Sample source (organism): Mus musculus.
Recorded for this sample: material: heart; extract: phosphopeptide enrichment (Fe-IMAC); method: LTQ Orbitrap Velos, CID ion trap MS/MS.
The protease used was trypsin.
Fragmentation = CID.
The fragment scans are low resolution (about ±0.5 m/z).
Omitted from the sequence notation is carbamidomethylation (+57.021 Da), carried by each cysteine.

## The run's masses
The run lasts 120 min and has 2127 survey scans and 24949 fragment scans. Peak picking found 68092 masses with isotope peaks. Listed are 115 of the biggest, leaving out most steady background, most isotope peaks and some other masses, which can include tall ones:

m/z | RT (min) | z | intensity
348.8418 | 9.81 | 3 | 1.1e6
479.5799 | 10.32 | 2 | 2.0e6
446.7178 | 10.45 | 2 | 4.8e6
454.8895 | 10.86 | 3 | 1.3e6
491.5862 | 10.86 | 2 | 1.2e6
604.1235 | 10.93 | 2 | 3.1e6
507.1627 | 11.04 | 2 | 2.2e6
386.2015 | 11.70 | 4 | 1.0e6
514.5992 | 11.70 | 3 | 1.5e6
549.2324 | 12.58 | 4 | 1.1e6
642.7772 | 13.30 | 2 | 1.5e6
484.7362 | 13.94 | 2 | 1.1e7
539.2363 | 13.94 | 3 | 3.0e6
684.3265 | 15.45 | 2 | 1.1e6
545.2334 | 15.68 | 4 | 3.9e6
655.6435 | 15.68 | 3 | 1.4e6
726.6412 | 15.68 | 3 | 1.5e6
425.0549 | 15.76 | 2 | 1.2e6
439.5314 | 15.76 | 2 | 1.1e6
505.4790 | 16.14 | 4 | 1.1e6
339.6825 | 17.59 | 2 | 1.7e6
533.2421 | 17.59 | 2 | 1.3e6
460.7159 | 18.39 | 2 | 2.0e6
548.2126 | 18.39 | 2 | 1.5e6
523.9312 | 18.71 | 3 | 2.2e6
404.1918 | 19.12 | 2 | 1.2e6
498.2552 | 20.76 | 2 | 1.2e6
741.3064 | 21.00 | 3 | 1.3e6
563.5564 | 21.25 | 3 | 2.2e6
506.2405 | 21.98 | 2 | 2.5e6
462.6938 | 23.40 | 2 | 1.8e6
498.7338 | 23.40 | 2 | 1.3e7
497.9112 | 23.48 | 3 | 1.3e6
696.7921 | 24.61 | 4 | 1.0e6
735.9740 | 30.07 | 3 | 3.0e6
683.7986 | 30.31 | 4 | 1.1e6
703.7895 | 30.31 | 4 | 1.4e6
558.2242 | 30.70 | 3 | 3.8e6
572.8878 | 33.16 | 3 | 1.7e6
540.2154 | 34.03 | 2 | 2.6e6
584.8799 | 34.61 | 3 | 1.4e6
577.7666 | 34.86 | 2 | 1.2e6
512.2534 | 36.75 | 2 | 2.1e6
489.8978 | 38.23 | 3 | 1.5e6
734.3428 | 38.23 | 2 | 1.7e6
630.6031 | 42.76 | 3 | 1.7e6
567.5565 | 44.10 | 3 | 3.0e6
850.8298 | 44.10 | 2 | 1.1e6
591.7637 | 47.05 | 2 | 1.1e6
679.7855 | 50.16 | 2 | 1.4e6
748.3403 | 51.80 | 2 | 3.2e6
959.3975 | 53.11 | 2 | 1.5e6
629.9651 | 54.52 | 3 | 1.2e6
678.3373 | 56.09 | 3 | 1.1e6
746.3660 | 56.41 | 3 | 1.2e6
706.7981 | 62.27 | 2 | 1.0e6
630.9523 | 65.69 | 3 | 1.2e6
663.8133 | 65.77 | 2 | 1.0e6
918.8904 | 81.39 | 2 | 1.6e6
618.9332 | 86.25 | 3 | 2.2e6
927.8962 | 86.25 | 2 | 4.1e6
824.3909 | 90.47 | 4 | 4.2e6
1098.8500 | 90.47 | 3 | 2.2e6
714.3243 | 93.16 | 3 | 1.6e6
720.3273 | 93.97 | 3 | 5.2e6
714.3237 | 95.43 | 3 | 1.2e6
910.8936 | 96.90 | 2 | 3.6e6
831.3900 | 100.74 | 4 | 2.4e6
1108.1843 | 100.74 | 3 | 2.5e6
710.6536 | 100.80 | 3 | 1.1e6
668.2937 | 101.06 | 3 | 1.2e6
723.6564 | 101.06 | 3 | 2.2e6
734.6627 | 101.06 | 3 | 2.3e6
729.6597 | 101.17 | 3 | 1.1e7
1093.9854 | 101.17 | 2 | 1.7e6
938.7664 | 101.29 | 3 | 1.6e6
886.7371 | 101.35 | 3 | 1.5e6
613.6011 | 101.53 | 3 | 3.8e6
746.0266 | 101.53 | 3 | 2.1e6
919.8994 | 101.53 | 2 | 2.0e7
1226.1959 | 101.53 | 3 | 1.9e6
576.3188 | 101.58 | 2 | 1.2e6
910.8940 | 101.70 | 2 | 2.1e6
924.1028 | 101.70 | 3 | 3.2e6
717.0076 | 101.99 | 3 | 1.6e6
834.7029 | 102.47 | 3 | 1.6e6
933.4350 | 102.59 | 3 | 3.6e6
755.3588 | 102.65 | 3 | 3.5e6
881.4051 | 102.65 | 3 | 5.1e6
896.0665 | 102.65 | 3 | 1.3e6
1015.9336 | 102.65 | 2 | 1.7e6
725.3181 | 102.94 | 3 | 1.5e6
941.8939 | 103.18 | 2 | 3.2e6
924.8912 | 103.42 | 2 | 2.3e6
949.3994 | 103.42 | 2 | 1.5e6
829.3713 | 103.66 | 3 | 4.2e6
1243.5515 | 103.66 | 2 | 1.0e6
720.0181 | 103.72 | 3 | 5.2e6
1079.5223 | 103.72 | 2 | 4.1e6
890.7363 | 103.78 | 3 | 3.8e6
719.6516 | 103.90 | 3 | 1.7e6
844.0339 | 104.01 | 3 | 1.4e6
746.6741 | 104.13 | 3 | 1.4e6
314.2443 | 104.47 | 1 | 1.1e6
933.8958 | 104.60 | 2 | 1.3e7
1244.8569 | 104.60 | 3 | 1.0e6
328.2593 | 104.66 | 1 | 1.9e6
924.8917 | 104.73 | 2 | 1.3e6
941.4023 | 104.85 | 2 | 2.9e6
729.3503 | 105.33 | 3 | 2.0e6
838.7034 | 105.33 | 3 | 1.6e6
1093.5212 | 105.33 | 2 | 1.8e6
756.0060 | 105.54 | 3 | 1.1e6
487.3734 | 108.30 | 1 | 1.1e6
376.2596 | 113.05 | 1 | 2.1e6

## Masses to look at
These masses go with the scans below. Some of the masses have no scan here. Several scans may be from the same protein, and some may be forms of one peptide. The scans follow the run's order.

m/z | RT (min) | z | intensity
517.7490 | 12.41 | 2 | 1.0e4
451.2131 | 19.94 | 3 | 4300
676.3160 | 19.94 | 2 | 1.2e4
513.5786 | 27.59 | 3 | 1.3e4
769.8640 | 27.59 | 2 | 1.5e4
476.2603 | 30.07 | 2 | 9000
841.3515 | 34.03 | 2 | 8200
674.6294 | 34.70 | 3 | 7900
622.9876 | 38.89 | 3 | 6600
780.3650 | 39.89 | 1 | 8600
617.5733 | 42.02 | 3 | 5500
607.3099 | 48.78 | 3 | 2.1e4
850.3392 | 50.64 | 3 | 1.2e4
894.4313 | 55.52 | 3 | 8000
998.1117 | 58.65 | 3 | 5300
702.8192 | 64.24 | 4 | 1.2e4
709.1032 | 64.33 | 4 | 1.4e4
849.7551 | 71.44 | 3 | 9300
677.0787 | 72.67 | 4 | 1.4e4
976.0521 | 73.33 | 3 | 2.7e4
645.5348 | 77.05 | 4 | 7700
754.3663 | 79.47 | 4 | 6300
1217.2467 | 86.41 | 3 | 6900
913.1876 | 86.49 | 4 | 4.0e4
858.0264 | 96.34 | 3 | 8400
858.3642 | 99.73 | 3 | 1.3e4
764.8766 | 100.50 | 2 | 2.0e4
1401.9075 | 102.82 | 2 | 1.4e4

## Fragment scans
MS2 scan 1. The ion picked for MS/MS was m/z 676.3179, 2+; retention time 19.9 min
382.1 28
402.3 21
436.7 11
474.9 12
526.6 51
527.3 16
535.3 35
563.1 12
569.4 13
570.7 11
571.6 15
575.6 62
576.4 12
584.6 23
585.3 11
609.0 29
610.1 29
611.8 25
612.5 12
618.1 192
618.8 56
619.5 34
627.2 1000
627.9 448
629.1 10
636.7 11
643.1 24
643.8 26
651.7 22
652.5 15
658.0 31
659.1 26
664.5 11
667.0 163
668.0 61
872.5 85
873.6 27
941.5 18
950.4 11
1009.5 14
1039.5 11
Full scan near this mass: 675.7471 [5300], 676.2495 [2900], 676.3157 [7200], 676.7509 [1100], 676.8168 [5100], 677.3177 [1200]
Candidates, best first:
* LAQS[+79.9663]PEEDKVR (prob. 98%)
Protein: Cardiomyopathy-associated protein 5 (Cmya5, Q70KF4)
Assigned peaks:
- parent-H3PO4²⁺, 627.2
- parent-H2O²⁺, 667.0
- y(7), 872.5
- y(9)-H3PO4²⁺, 535.3
- b(4)-H3PO4, 382.1
- y(7)+i, 873.6
- y(3), 402.3
- y(8)-H3PO4, 941.5

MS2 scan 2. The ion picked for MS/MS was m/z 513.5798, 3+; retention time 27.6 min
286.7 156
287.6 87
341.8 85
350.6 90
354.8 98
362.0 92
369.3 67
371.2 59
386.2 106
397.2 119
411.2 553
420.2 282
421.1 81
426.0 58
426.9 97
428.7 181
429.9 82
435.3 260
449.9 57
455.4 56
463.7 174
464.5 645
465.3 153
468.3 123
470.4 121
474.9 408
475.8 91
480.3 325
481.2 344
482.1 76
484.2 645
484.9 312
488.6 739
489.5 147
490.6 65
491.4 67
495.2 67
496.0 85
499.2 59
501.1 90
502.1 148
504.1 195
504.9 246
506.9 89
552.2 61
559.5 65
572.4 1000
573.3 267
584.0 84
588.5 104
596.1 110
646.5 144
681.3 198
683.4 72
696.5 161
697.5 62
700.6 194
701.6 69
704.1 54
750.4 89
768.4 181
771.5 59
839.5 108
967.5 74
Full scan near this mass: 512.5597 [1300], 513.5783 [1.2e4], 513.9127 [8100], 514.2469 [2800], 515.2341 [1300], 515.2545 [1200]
Candidates, best first:
* S[+79.9663]REDLSAQPVQTK (prob. 95%)
Protein: Zona occludens protein 1 (Tjp1, B9EHJ3)
Assigned peaks:
- y(5), 572.4
- b(8)²⁺, 484.2
- b(7)-H2O²⁺, 411.2
- parent-H3PO4³⁺, 481.2
- b(7)²⁺, 420.2
- y(5)+i, 573.3
- b(8)-H3PO4²⁺, 435.3
- b(5), 681.3
- y(6), 700.6
- b(6), 768.4
- y(5)²⁺, 286.7
- b(11)²⁺, 646.5
- b(7), 839.5
- y(7)²⁺, 386.2
- b(8), 967.5
- y(6)-NH3, 683.4
- y(6)+i, 701.6
- b(7)-H3PO4²⁺, 371.2
- y(7), 771.5

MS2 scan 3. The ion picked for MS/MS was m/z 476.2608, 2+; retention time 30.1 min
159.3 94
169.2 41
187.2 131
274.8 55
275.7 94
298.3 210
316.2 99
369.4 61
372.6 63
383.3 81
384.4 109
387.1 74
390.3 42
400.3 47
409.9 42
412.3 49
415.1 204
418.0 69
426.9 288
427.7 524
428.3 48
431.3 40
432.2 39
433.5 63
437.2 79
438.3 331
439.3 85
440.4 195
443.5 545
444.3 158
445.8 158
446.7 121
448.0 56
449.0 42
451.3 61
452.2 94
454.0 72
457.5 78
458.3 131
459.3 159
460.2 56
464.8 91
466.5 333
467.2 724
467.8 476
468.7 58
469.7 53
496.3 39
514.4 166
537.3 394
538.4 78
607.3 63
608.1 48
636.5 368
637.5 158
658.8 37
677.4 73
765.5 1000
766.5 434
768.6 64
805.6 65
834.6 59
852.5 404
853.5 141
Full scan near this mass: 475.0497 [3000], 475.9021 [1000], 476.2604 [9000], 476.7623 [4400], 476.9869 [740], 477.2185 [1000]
Candidates, best first:
* GEEVYVKK (prob. 95%)
Protein: Tyrosine-protein kinase receptor Tie-1 (Tie1, Q06806)
Assigned peaks:
- y(6), 765.5
- parent-H2O²⁺, 467.2
- y(6)+i, 766.5
- y(4), 537.3
- y(5), 636.5
- b(4), 415.1
- y(5)+i, 637.5
- b(2), 187.2
- b(3), 316.2
- y(6)²⁺, 383.3
- y(4)+i, 538.4
- b(6), 677.4

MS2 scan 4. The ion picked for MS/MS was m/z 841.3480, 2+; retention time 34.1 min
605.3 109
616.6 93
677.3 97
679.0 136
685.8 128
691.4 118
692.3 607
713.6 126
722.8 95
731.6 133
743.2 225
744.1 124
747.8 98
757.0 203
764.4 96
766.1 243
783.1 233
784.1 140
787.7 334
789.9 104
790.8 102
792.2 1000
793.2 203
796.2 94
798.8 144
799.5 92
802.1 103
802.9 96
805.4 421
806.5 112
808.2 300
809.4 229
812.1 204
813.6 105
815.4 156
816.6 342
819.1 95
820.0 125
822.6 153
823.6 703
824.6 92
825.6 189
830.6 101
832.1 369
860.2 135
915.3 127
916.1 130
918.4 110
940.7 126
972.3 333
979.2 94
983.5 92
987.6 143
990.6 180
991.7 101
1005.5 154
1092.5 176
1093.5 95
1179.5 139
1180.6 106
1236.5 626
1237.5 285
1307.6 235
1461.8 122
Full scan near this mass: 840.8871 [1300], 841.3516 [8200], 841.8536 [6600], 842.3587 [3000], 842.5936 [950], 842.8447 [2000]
Candidates, best first:
* SSEAAGSSSLISHCSSD (prob. 99%)
Protein: TBC1 domain family member 24 (Tbc1d24, Q3UUG6)
Assigned peaks:
- y(12), 1236.5
- y(6), 692.3
- y(7), 805.4
- parent-H2O²⁺, 832.1
- y(12)+i, 1237.5
- y(13), 1307.6
- b(11), 990.6
- y(10), 1092.5
- y(9), 1005.5
- y(11), 1179.5
- b(15), 1461.8
- y(7)+i, 806.5
- y(8), 918.4
- y(5), 605.3
- y(11)+i, 1180.6
- b(11)+i, 991.7
- b(8), 677.3
- b(9), 764.4
- y(10)+i, 1093.5

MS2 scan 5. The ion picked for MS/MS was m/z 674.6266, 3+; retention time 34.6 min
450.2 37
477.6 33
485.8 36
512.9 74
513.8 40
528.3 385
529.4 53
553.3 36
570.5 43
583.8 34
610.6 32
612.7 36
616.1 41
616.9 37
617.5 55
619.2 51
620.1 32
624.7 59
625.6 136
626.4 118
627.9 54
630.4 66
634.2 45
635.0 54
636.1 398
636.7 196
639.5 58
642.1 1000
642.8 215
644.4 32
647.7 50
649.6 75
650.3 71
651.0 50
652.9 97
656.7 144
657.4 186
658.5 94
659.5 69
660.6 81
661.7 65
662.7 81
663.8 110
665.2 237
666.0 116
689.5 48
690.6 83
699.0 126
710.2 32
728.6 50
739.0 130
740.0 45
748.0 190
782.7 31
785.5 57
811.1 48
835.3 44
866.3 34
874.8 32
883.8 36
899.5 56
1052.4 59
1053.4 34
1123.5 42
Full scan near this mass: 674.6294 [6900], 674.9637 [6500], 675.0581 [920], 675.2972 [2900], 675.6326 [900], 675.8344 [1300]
Candidates, best first:
* SWKGDDS[+79.9663]PVANGAEPAGQR (prob. 90%)
* S[+79.9663]WKGDDSPVANGAEPAGQR (prob. 10%)
Protein: Epsin-3 (Epn3, Q91W69)
Assigned peaks for the first candidate:
- parent-H3PO4³⁺, 642.1
- y(5), 528.3
- b(14)²⁺, 748.0
- y(6), 657.4
- b(14)-H2O²⁺, 739.0
- b(14)-H3PO4²⁺, 699.0
- y(6)+i, 658.5
- b(9), 1052.4
- y(8), 785.5
- y(9), 899.5
- y(5)+i, 529.4
- b(13)-H3PO4²⁺, 634.2
- b(11)-H3PO4²⁺, 570.5
- b(10), 1123.5
- y(9)²⁺, 450.2
- y(10)²⁺, 485.8
- b(9)+i, 1053.4

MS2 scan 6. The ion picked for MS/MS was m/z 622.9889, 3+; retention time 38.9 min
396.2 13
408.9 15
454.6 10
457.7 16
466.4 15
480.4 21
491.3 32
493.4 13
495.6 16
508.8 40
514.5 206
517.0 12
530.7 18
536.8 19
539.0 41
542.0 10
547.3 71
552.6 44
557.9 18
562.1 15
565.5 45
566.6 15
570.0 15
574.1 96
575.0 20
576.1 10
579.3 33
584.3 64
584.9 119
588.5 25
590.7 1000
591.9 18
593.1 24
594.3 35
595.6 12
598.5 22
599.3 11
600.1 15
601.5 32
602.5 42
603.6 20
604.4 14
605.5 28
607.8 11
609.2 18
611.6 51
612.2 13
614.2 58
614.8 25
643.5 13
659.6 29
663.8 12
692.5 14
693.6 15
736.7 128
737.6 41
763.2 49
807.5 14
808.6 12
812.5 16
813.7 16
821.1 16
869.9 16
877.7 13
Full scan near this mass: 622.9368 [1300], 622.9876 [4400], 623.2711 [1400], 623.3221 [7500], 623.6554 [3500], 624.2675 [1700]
Candidates, best first:
* IDS[+79.9663]PGLKPASQQVYRK (prob. 99%)
Protein: Zona occludens protein 1 (Tjp1, B9EHJ3)
Assigned peaks:
- parent-H3PO4³⁺, 590.7
- y(14)-H3PO4³⁺ or b(10)-H2O²⁺, 514.5
- y(13)²⁺, 736.7
- y(11)²⁺, 659.6
- b(9)²⁺, 480.4

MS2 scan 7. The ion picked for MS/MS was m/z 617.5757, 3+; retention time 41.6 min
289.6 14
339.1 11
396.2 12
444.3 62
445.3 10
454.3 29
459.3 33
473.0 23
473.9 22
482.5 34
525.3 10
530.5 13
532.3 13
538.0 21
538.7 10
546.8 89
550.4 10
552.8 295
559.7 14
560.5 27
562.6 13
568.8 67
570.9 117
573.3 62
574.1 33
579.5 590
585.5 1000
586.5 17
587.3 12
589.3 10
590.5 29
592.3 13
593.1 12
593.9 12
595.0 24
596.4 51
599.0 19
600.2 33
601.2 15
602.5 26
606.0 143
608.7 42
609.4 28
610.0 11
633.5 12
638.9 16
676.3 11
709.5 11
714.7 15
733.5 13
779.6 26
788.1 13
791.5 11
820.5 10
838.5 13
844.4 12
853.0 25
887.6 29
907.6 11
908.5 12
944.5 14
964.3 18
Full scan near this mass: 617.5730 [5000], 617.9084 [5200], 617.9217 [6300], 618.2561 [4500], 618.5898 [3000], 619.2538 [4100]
Candidates, best first: none found

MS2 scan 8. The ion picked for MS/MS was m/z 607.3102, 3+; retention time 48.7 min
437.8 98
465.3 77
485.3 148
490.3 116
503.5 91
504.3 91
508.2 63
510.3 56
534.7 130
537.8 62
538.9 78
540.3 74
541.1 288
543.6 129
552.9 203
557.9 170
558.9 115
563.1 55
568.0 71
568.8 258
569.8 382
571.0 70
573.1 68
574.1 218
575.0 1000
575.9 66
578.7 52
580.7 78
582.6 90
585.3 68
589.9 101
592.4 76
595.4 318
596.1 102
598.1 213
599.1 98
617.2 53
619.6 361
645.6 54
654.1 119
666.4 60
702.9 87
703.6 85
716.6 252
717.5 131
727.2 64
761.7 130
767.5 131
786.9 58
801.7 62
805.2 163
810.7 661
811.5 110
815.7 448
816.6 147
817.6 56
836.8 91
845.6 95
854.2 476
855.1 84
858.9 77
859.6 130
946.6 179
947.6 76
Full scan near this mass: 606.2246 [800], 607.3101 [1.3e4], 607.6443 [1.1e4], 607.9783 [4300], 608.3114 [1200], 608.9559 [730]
Candidates, best first:
* ISSKS[+79.9663]PGHMVILNQTK (prob. 95%)
Protein: SAFB-like transcription modulator (Sltm, Q8CH25)
Assigned peaks:
- parent-H3PO4³⁺, 575.0
- y(14)²⁺, 810.7
- y(15)²⁺, 854.2
- y(7), 815.7
- y(15)³⁺, 569.8
- y(11)²⁺, 619.6
- y(6), 716.6
- b(10)²⁺, 552.9
- y(8), 946.6
- y(15)-H3PO4²⁺, 805.2
- y(7)+i, 816.6
- y(6)+i, 717.5
- y(14)-H3PO4²⁺, 761.7
- y(12)-H3PO4²⁺, 654.1
- y(4), 490.3
- b(8)²⁺, 437.8
- b(9)²⁺, 503.5
- y(12)²⁺, 702.9
- y(8)+i, 947.6
- b(14)²⁺, 786.9
- b(12)-H3PO4²⁺, 617.2

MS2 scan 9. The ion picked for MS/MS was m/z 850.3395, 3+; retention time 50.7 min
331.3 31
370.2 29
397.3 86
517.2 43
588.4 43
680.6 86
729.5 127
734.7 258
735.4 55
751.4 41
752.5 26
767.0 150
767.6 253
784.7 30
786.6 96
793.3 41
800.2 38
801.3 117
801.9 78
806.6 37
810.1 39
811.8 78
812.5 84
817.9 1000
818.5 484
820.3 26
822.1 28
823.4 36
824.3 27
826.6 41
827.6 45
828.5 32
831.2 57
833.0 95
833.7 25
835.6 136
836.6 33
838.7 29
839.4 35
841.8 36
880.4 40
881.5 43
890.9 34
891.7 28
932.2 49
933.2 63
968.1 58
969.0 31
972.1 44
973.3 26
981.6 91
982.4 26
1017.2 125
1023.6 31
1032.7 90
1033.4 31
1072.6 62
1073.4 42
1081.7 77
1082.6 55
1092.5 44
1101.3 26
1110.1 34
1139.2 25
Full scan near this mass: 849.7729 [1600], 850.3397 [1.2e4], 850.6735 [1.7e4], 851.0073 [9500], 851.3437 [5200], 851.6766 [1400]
Candidates, best first:
* SYHEAYEPDYGGGYS[+79.9663]PSYDRR (prob. 95%)
Protein: Tight junction protein 2 (Tjp2, Q9Z0U1)
Assigned peaks:
- parent-H3PO4³⁺, 817.9
- y(19)³⁺, 767.0
- y(14)²⁺, 835.6
- y(12)²⁺, 729.5
- y(17)²⁺, 1017.2
- y(16)²⁺, 981.6
- y(18)-H3PO4²⁺, 1032.7
- y(6)²⁺, 397.3
- y(12)-H3PO4²⁺, 680.6
- y(18)²⁺, 1081.7
- b(9), 1092.5
- b(5), 588.4
- b(4), 517.2
- b(6), 751.4
- y(6), 793.3
- b(7), 880.4
- b(19)²⁺, 1110.1
- y(2), 331.3
- b(3)-H2O, 370.2
- b(20)-H3PO4²⁺, 1139.2

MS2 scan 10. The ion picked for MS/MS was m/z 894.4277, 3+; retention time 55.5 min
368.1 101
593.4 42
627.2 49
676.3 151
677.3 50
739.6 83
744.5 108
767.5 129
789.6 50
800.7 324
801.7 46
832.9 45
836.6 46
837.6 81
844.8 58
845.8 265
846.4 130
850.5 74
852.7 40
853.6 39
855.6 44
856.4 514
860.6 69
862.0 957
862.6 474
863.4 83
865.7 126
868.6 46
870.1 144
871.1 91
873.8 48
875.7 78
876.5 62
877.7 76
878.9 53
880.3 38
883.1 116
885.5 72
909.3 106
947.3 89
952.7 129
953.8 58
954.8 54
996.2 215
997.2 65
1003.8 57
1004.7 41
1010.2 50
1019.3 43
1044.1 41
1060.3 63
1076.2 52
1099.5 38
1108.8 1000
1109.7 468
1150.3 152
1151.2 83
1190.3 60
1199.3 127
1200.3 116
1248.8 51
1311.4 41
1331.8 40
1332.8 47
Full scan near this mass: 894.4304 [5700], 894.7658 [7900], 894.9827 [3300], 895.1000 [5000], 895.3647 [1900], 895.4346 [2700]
Candidates, best first:
* ANVT[+79.9663]PQSSSELRPTTTAALGSGQEAK (prob. 95%)
Protein: 1-phosphatidylinositol 4,5-bisphosphate phosphodiesterase (Plcb4, Q91UZ1)
Assigned peaks:
- y(22)²⁺, 1108.8
- parent-H3PO4³⁺, 862.0
- y(20)²⁺, 996.2
- y(23)-H3PO4²⁺, 1150.3
- b(9) or y(19)²⁺, 952.7
- b(8)-H3PO4 or y(23)-H3PO4³⁺, 767.5
- y(23)²⁺, 1199.3
- b(8) or y(17)²⁺, 865.7
- y(15)²⁺, 744.5
- y(18)²⁺, 909.3
- b(18)²⁺, 947.3
- a(8), 837.6
- y(9), 860.6
- y(21)²⁺, 1060.3
- b(19)²⁺, 1003.8
- y(24)²⁺, 1248.8
- y(8), 789.6
- b(12)-H3PO4²⁺, 627.2
- b(12)-H2O, 1332.8
- y(14), 1331.8

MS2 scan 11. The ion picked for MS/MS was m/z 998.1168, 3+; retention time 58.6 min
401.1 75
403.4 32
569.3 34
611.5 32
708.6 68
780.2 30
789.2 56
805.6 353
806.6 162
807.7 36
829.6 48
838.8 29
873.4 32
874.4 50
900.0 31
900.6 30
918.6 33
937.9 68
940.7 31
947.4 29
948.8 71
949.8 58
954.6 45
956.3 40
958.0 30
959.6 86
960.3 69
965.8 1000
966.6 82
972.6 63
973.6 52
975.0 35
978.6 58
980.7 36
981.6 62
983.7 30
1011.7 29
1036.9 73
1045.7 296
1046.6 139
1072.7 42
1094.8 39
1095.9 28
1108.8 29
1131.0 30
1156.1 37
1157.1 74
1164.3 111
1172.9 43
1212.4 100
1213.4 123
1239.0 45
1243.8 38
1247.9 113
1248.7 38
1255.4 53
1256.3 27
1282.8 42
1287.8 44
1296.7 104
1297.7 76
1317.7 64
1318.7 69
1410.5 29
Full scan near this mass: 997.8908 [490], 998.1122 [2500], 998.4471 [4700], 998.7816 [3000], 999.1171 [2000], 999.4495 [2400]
Candidates, best first:
* [-17.0265]-QEVAGTPHSGAEKDADVSEES[+79.9663]PPPLPER (prob. 80%)
* [-17.0265]-QEVAGTPHSGAEKDADVS[+79.9663]EESPPPLPER (prob. 5%)
Protein: Tyrosine-protein phosphatase non-receptor type 12 (Ptpn12, P35831)
Assigned peaks for the first candidate:
- parent-H3PO4³⁺, 965.8
- y(7), 805.6
- b(21)-H3PO4²⁺, 1045.7
- y(7)+i, 806.6
- b(25)-H3PO4²⁺, 1247.9
- y(21)²⁺, 1164.3
- y(6), 708.6
- y(11), 1317.7
- y(8), 972.6
- y(8)-H2O, 954.6
- b(6), 569.3
- y(5), 611.5
- b(10), 947.4

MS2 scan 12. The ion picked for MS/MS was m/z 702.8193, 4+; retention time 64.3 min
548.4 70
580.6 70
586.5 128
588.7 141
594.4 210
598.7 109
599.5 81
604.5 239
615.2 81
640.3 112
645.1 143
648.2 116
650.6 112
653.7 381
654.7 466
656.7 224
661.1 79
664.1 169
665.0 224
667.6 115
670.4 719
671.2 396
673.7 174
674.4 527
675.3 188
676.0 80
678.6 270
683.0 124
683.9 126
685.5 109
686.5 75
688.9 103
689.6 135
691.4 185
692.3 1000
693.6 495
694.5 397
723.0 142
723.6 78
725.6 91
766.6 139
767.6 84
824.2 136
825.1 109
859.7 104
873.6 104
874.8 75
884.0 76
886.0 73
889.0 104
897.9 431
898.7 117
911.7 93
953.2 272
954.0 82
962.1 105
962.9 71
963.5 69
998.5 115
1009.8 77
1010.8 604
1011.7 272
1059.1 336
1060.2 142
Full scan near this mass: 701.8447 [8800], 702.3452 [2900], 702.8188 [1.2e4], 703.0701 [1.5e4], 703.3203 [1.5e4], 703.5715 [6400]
Candidates, best first:
* AHS[+79.9663]STQPPEFDSGVETFSVHTDKPK (prob. 50%)
* AHSS[+79.9663]TQPPEFDSGVETFSVHTDKPK (prob. 45%)
Protein: Zona occludens protein 1 (Tjp1, B9EHJ3)
Assigned peaks for the first candidate:
- b(6), 692.3
- y(18)²⁺, 1010.8
- y(19)²⁺, 1059.1
- parent-H3PO4⁴⁺, 678.6
- y(13)²⁺, 723.0
- y(14)²⁺, 766.6
- y(15)²⁺, 824.2
- b(12)²⁺, 683.0
- y(17)²⁺, 962.1
- y(10)²⁺, 580.6

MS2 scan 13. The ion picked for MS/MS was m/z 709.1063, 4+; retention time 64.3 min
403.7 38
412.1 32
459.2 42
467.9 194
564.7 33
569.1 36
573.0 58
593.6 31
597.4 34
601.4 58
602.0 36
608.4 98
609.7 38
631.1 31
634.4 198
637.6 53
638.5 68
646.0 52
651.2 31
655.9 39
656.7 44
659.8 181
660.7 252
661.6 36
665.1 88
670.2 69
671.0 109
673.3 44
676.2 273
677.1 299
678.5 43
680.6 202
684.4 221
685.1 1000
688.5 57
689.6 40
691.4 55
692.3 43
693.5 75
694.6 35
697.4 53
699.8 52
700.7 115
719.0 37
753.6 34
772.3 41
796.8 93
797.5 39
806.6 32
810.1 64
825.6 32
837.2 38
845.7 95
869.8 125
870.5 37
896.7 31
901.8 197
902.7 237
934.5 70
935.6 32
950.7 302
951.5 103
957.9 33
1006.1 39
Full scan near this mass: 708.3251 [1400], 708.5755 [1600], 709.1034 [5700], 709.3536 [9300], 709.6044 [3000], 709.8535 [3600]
Candidates, best first:
* KVAAGHELQPLAIVDQRPSS[+79.9663]RASS[+79.9663]R (prob. 25%)
* KVAAGHELQPLAIVDQRPSSRAS[+79.9663]S[+79.9663]R (prob. 20%)
* KVAAGHELQPLAIVDQRPSS[+79.9663]RAS[+79.9663]SR (prob. 20%)
* KVAAGHELQPLAIVDQRPS[+79.9663]SRASS[+79.9663]R (prob. 10%)
Protein: Gap junction alpha-1 protein (Gja1, P23242), if the peptide is right
Assigned peaks for the first candidate:
- parent-H3PO4⁴⁺, 685.1
- y(16)²⁺, 950.7
- y(15)²⁺ or y(16)-H3PO4²⁺, 901.8
- b(9)²⁺, 467.9
- y(23)³⁺ or y(24)-H3PO4³⁺, 869.8
- b(12)²⁺, 608.4
- y(14)²⁺ or y(22)³⁺, 845.7
- b(13)²⁺, 665.1
- b(9), 934.5
- b(8), 806.6
- b(9)+i, 935.6

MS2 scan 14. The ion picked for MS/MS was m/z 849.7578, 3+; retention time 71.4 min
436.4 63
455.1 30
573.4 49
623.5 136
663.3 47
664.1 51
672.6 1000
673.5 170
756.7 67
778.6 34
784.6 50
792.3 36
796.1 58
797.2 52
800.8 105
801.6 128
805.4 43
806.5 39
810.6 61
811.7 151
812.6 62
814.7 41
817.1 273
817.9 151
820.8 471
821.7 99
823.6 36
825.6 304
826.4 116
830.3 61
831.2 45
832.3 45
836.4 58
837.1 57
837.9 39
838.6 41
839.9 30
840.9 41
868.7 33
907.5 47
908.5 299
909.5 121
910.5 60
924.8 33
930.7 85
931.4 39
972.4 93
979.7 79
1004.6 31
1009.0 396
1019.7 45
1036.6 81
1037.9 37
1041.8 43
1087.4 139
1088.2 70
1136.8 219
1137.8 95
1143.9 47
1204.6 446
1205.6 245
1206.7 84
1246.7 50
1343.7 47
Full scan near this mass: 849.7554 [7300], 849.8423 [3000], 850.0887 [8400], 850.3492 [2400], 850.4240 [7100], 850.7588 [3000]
Candidates, best first:
* FQVTSSKEPAEPPLQPAS[+79.9663]PTLSR (prob. 95%)
Protein: Serine/threonine-protein kinase WNK4 (Wnk4, Q80UE6)
Assigned peaks:
- y(12)²⁺, 672.6
- b(15)²⁺ or y(15)²⁺, 820.8
- b(11), 1204.6
- y(8), 908.5
- b(11)+i, 1205.6
- y(21)²⁺, 1136.8
- b(15)-H2O²⁺ or y(7), 811.7
- y(20)²⁺ or b(20)²⁺, 1087.4
- y(12)-H3PO4²⁺, 623.5
- y(8)+i, 909.5
- y(22)³⁺, 800.8
- b(14)²⁺, 756.7
- y(8)-H3PO4, 810.6
- y(11), 1246.7
- y(5), 573.4
- y(12), 1343.7
- b(21)²⁺, 1143.9
- b(8), 907.5
- b(7), 778.6
- b(9), 1004.6

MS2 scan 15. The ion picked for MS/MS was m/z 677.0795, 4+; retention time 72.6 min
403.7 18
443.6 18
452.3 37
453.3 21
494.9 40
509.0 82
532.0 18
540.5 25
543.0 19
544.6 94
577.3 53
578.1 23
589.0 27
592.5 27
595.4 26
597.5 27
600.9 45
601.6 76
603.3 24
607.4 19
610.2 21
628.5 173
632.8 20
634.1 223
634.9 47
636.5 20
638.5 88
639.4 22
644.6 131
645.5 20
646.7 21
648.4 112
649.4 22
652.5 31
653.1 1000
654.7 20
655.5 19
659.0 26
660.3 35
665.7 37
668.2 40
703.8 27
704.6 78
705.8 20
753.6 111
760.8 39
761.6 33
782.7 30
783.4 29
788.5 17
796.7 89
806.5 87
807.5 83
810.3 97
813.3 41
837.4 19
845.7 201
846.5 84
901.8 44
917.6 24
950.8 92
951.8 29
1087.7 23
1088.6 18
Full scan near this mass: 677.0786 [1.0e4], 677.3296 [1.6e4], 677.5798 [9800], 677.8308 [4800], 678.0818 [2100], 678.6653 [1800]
Candidates, best first:
* VAAGHELQPLAIVDQRPS[+79.9663]SRASS[+79.9663]R (prob. 15%)
* VAAGHELQPLAIVDQRPSS[+79.9663]RASS[+79.9663]R (prob. 15%)
* VAAGHELQPLAIVDQRPS[+79.9663]SRAS[+79.9663]SR (prob. 15%)
* VAAGHELQPLAIVDQRPSS[+79.9663]RAS[+79.9663]SR (prob. 15%)
Protein: Gap junction alpha-1 protein (Gja1, P23242), if the peptide is right
Assigned peaks for the first candidate:
- y(16)³⁺, 634.1
- y(14)²⁺ or y(22)³⁺, 845.7
- y(12)²⁺, 753.6
- y(13)²⁺, 810.3
- b(11)²⁺, 544.6
- y(16)²⁺, 950.8
- y(14)-H3PO4²⁺, 796.7
- b(8), 806.5
- b(10)²⁺, 509.0
- b(12)²⁺, 600.9
- b(7)-H2O, 660.3
- y(10)-H3PO4²⁺, 597.5
- b(11), 1087.7
- b(11)+i, 1088.6

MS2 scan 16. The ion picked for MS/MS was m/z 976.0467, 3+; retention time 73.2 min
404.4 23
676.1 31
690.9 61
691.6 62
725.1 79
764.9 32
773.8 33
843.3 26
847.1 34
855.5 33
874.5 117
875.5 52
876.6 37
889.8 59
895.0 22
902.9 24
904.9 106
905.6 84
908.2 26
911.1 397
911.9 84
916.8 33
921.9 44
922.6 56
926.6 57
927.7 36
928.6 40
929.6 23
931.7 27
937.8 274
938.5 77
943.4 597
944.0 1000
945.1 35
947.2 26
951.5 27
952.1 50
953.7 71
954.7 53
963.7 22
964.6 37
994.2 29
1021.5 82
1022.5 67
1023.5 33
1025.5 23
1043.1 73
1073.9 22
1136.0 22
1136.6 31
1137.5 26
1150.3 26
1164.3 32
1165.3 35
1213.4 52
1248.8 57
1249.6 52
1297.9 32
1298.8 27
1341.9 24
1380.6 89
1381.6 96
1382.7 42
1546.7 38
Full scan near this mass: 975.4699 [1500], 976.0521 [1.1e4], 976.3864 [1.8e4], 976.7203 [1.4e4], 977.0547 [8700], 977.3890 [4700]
Candidates, best first:
* M[+15.9949]GQAGS[+79.9663]TIS[+79.9663]NSHAQPFDFPDDSQNAK (prob. 50%)
* M[+15.9949]GQAGS[+79.9663]TISNS[+79.9663]HAQPFDFPDDSQNAK (prob. 25%)
* M[+15.9949]GQAGST[+79.9663]IS[+79.9663]NSHAQPFDFPDDSQNAK (prob. 5%)
* M[+15.9949]GQAGS[+79.9663]T[+79.9663]ISNSHAQPFDFPDDSQNAK (prob. 5%)
Protein: Gap junction alpha-1 protein (Gja1, P23242), if the peptide is right
Assigned peaks for the first candidate:
- parent-H3PO4³⁺, 943.4
- b(9)-H3PO4, 911.1
- y(8), 874.5
- y(12), 1380.6
- y(9), 1021.5
- b(14)-H3PO4²⁺, 725.1
- y(18)²⁺, 1043.1
- y(9)+i, 1022.5
- y(8)+i, 875.5
- b(14), 1546.7
- b(16)-H3PO4²⁺, 847.1
- y(10), 1136.6
- y(18)-H3PO4²⁺, 994.2
- y(10)+i, 1137.5
- y(20)²⁺, 1150.3
- b(25)-H3PO4²⁺, 1341.9
- b(4), 404.4
- b(10)-H3PO4, 1025.5

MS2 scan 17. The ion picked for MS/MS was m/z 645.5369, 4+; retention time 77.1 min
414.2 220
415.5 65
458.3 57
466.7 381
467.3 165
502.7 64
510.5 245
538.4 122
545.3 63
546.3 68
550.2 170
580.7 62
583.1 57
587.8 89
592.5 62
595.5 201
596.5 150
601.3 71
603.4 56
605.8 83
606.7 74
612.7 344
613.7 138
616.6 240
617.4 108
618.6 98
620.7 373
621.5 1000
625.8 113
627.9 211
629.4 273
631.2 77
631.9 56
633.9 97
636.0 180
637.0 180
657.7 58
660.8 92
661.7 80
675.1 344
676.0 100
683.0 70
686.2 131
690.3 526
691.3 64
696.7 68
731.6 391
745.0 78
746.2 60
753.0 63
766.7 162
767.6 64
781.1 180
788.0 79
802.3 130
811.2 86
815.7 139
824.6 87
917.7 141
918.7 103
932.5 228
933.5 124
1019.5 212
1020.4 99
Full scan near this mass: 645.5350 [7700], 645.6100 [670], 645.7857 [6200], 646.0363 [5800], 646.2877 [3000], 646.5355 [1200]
Candidates, best first:
* RSTS[+79.9663]PHDVDLCLVSPCEFSHR (prob. 70%)
* RS[+79.9663]TSPHDVDLCLVSPCEFSHR (prob. 15%)
* RST[+79.9663]SPHDVDLCLVSPCEFSHR (prob. 10%)
Protein: Microtubule-associated protein 1S (Map1s, Q8C052)
Assigned peaks for the first candidate:
- parent-H3PO4⁴⁺, 621.5
- y(17)³⁺, 690.3
- b(12)²⁺, 731.6
- y(7)²⁺, 466.7
- b(11)²⁺ or y(5), 675.1
- y(8)²⁺, 510.5
- y(10)²⁺, 616.6
- y(7), 932.5
- b(4)-H3PO4, 414.2
- y(8), 1019.5
- b(13)²⁺, 781.1
- y(15)²⁺, 917.7
- y(7)+i, 933.5
- b(9)²⁺, 538.4
- b(11)-H3PO4²⁺, 625.8
- y(8)+i, 1020.4
- b(14)²⁺, 824.6
- y(4), 546.3
- y(12)²⁺, 753.0

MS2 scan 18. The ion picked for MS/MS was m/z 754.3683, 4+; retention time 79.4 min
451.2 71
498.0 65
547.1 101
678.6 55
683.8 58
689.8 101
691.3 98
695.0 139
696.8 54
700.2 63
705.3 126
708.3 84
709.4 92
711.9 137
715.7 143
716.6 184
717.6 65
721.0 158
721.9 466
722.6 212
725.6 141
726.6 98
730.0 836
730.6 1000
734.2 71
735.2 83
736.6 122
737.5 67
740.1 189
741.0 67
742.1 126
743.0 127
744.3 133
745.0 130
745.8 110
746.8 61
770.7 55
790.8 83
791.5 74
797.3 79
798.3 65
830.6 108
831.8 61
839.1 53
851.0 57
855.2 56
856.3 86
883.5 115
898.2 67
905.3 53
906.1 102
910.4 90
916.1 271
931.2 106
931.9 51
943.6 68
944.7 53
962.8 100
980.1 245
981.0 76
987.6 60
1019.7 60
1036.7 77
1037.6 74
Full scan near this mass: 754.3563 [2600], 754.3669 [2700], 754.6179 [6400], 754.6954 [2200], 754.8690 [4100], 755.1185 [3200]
Candidates, best first:
* LRPS[+79.9663]RSAEDLTDGSYDDILNAEQLKK (prob. 45%)
* LRPSRS[+79.9663]AEDLTDGSYDDILNAEQLKK (prob. 45%)
* LRPSRSAEDLT[+79.9663]DGSYDDILNAEQLKK (prob. 5%)
Protein: Armadillo repeat-containing protein 10 (Armc10, Q9D0L7)
Assigned peaks for the first candidate:
- parent-H3PO4⁴⁺, 730.0
- b(17)²⁺, 980.1
- b(13)²⁺, 740.1
- y(6), 716.6
- y(12)²⁺, 725.6
- y(7), 830.6
- b(17)-H3PO4²⁺, 931.2
- b(9)²⁺, 547.1
- y(8), 943.6
- y(6)+i, 717.6
- b(9)-H3PO4²⁺, 498.0
- y(7)+i, 831.8
- b(18)-H3PO4²⁺, 987.6
- y(18)²⁺, 1019.7
- y(8)+i, 944.7

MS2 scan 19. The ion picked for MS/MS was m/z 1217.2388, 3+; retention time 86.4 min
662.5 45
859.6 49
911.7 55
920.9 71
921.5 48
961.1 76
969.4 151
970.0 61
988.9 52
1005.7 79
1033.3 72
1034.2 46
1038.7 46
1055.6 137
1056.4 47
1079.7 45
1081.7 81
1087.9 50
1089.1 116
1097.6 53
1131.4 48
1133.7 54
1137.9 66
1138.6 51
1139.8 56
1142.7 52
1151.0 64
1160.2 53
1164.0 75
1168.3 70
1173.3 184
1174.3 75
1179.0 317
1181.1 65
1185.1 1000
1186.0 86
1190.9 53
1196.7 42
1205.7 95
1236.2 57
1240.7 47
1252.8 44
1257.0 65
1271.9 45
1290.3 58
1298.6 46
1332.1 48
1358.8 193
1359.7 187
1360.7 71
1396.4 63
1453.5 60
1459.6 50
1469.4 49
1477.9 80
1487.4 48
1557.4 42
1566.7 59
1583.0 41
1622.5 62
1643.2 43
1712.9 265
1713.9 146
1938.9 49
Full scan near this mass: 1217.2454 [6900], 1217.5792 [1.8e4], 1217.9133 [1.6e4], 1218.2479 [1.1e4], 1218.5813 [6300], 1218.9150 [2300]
Candidates, best first:
* KRNSLES[+79.9663]QDVLTNQEDGPSISESPVLNIENEK (prob. 40%)
* KRNS[+79.9663]LESQDVLTNQEDGPSISESPVLNIENEK (prob. 40%)
* KRNSLESQDVLT[+79.9663]NQEDGPSISESPVLNIENEK (prob. 5%)
Protein: Cardiomyopathy-associated protein 5 (Cmya5, Q70KF4)
Assigned peaks for the first candidate:
- parent-H3PO4³⁺, 1185.1
- y(16), 1712.9
- y(12), 1358.8
- y(12)+i, 1359.7
- b(16)²⁺, 969.4
- y(16)+i, 1713.9
- y(9), 1055.6
- b(22)-H3PO4²⁺, 1205.7
- y(23)²⁺, 1257.0
- b(25)²⁺, 1396.4
- b(10)-H3PO4, 1139.8
- b(20)-H3PO4²⁺, 1097.6
- y(10), 1142.7
- b(9), 1138.6
- y(7), 859.6
- y(9)+i, 1056.4
- b(11)-H3PO4, 1252.8
- y(28)²⁺, 1583.0

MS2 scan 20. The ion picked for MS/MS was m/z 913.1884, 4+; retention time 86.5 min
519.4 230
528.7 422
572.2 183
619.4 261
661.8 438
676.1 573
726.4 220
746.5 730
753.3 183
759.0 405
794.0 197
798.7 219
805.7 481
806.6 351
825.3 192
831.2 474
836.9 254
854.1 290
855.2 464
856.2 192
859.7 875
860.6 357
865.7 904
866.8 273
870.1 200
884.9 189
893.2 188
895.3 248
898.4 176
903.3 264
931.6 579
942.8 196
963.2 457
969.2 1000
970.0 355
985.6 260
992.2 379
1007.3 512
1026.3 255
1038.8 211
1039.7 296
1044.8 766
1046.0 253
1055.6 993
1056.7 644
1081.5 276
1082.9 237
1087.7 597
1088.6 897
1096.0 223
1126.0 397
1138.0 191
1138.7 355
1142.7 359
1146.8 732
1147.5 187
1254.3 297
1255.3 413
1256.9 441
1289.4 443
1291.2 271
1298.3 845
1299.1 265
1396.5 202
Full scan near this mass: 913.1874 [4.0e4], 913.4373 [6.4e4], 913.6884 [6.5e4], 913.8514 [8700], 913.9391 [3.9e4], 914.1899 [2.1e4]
Candidates, best first:
* KRNSLES[+79.9663]QDVLTNQEDGPSISESPVLNIENEK (prob. 45%)
* KRNS[+79.9663]LESQDVLTNQEDGPSISESPVLNIENEK (prob. 40%)
* KRNSLESQDVLTNQEDGPS[+79.9663]ISESPVLNIENEK (prob. 5%)
Protein: Cardiomyopathy-associated protein 5 (Cmya5, Q70KF4)
Assigned peaks for the first candidate:
- b(26)³⁺ or b(16)²⁺, 969.2
- y(9), 1055.6
- y(7), 859.7
- b(23)²⁺, 1298.3
- b(28)³⁺, 1044.8
- b(20)²⁺, 1146.8
- y(6), 746.5
- y(9)+i, 1056.7
- b(29)³⁺, 1087.7
- b(11)²⁺, 676.1
- y(23)²⁺, 1256.9
- b(30)³⁺, 1126.0
- y(10), 1142.7
- y(7)+i, 860.6
- b(9), 1138.7
- b(10)²⁺, 619.4
- y(4), 519.4
- b(12)²⁺, 726.4
- b(14)-H3PO4²⁺, 798.7
- b(25)²⁺, 1396.5
- b(21)³⁺, 794.0
- y(10)²⁺, 572.2
- b(24)³⁺, 898.4

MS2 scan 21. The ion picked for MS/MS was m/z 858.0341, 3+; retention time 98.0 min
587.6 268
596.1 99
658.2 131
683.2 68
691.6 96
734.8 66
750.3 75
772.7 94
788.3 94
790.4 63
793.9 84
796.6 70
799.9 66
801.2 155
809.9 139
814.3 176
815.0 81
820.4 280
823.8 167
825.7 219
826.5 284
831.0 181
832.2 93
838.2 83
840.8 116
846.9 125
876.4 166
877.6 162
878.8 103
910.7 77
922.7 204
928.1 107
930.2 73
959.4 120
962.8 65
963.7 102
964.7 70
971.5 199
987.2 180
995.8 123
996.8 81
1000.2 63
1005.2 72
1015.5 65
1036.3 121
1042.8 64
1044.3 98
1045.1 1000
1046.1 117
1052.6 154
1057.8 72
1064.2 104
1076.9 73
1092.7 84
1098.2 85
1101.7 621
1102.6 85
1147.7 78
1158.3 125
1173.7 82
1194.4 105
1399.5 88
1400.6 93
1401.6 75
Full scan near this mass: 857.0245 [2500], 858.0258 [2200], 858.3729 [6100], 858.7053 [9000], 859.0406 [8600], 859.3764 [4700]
Candidates, best first:
* YAYFNGCSS[+79.9663]PTAPLSPMSPPGYK (prob. 35%)
* YAYFNGCS[+79.9663]SPTAPLSPMSPPGYK (prob. 15%)
Protein: Gap junction alpha-1 protein (Gja1, P23242), if the peptide is right
Assigned peaks for the first candidate:
- y(11)²⁺, 587.6
- parent-H3PO4³⁺, 825.7
- y(8), 876.4
- b(12)+i, 1400.6
- b(12), 1399.5
- y(11), 1173.7

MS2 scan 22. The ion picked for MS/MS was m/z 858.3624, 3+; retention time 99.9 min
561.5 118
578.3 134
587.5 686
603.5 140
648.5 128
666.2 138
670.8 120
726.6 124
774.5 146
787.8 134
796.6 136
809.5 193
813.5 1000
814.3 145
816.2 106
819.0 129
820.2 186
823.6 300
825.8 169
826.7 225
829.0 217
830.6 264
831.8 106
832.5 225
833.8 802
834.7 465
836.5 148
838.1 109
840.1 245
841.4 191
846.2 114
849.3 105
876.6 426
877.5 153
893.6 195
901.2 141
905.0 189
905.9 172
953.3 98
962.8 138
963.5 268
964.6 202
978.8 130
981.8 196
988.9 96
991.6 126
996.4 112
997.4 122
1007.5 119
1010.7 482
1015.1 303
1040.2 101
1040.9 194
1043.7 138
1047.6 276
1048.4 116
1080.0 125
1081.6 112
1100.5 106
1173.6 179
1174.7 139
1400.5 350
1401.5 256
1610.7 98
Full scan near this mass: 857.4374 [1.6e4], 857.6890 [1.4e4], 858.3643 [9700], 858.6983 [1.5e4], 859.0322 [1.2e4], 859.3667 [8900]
Candidates, best first:
* YAYFN[+0.9840]GCSS[+79.9663]PTAPLSPMSPPGYK (prob. 30%)
Protein: Gap junction alpha-1 protein (Gja1, P23242), if the peptide is right
Assigned peaks:
- y(11)²⁺, 587.5
- y(8), 876.6
- b(12), 1400.5
- y(19)²⁺, 1015.1
- y(9), 963.5
- b(12)+i, 1401.5
- y(9)+i, 964.6
- y(11), 1173.6
- parent-H3PO4³⁺, 825.8
- y(11)+i, 1174.7
- y(6), 648.5
- y(5), 561.5
- b(14), 1610.7

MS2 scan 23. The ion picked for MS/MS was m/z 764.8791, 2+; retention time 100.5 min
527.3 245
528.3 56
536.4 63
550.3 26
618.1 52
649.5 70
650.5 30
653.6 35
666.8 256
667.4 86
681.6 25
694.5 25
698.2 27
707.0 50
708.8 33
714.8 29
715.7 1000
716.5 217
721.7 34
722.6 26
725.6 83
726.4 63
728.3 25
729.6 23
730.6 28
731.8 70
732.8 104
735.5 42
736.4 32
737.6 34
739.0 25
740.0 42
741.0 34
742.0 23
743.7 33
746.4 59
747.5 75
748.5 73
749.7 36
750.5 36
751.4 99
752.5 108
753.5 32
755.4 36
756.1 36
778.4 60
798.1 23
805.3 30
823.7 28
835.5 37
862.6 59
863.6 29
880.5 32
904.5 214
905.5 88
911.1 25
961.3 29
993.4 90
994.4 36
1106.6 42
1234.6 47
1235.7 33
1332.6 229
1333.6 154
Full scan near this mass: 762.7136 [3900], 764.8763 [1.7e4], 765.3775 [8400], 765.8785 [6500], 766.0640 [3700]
Candidates, best first:
* VPPELLEGS[+79.9663]PPWK (prob. 99%)
Protein: Microtubule-associated protein (Map4, A0A0G2JFH2)
Assigned peaks:
- parent-H3PO4²⁺, 715.7
- y(11)²⁺ or y(12)-H3PO4²⁺, 666.8
- y(4), 527.3
- y(11), 1332.6
- b(9)-H3PO4, 904.5
- y(11)+i, 1333.6
- y(6), 751.4
- y(8), 993.4
- b(9)-H3PO4+i, 905.5
- b(6), 649.5
- b(5), 536.4
- b(7), 778.4
- y(4)+i, 528.3
- y(11)-H3PO4, 1234.6
- y(9), 1106.6
- b(8), 835.5
- y(8)+i, 994.4
- a(7), 750.5
- b(6)+i, 650.5

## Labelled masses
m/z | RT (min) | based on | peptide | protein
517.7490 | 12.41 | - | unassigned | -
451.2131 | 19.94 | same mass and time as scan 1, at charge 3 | LAQS[+79.9663]PEEDKVR | Cmya5
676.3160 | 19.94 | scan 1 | LAQS[+79.9663]PEEDKVR | Cmya5
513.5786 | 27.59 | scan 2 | S[+79.9663]REDLSAQPVQTK | Tjp1
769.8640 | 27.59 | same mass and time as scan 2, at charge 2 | S[+79.9663]REDLSAQPVQTK | Tjp1
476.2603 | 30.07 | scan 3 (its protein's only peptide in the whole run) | GEEVYVKK | Tie1 (rests on one peptide)
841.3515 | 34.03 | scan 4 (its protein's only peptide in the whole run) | SSEAAGSSSLISHCSSD | Tbc1d24 (rests on one peptide)
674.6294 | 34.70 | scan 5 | SWKGDDS[+79.9663]PVANGAEPAGQR (site uncertain) | Epn3
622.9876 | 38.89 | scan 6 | IDS[+79.9663]PGLKPASQQVYRK | Tjp1
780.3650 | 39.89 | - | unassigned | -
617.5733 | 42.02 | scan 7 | unassigned | -
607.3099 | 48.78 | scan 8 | ISSKS[+79.9663]PGHMVILNQTK | Sltm
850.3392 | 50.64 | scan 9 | SYHEAYEPDYGGGYS[+79.9663]PSYDRR | Tjp2
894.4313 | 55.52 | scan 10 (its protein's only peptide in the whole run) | ANVT[+79.9663]PQSSSELRPTTTAALGSGQEAK | Plcb4 (rests on one peptide)
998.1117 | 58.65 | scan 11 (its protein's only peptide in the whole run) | [-17.0265]-QEVAGTPHSGAEKDADVSEES[+79.9663]PPPLPER (site uncertain) | Ptpn12 (rests on one peptide)
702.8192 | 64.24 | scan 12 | AHS[+79.9663]STQPPEFDSGVETFSVHTDKPK (site uncertain) | Tjp1
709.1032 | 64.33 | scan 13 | KVAAGHELQPLAIVDQRPSS[+79.9663]RASS[+79.9663]R (only a guess) | Gja1, if the peptide is right
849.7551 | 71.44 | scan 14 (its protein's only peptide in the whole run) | FQVTSSKEPAEPPLQPAS[+79.9663]PTLSR | Wnk4 (rests on one peptide)
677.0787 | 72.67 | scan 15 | VAAGHELQPLAIVDQRPS[+79.9663]SRASS[+79.9663]R (only a guess) | Gja1, if the peptide is right
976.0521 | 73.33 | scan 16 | M[+15.9949]GQAGS[+79.9663]TIS[+79.9663]NSHAQPFDFPDDSQNAK (only a guess) | Gja1, if the peptide is right
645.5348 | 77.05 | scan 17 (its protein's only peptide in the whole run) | RSTS[+79.9663]PHDVDLCLVSPCEFSHR (site uncertain) | Map1s (rests on one peptide)
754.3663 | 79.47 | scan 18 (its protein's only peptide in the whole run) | LRPS[+79.9663]RSAEDLTDGSYDDILNAEQLKK (site uncertain) | Armc10 (rests on one peptide)
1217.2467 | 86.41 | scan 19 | KRNSLES[+79.9663]QDVLTNQEDGPSISESPVLNIENEK (site uncertain) | Cmya5
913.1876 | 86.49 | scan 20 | KRNSLES[+79.9663]QDVLTNQEDGPSISESPVLNIENEK (site uncertain) | Cmya5
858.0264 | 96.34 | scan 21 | YAYFNGCSS[+79.9663]PTAPLSPMSPPGYK (only a guess) | Gja1, if the peptide is right
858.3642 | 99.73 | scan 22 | YAYFN[+0.9840]GCSS[+79.9663]PTAPLSPMSPPGYK (only a guess) | Gja1, if the peptide is right
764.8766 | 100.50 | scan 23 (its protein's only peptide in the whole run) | VPPELLEGS[+79.9663]PPWK | Map4 (rests on one peptide)
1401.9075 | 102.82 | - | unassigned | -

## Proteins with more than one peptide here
- Scans 1, 19 and 20: 2 peptides of Cardiomyopathy-associated protein 5 (Cmya5, Q70KF4). These scans cover residues 152-183 and 286-296 of its 3739 residues.
- Scans 2, 6 and 12: 3 peptides of Zona occludens protein 1 (Tjp1, B9EHJ3). These scans cover residues 617-629, 910-925 and 1494-1518 of its 1685 residues.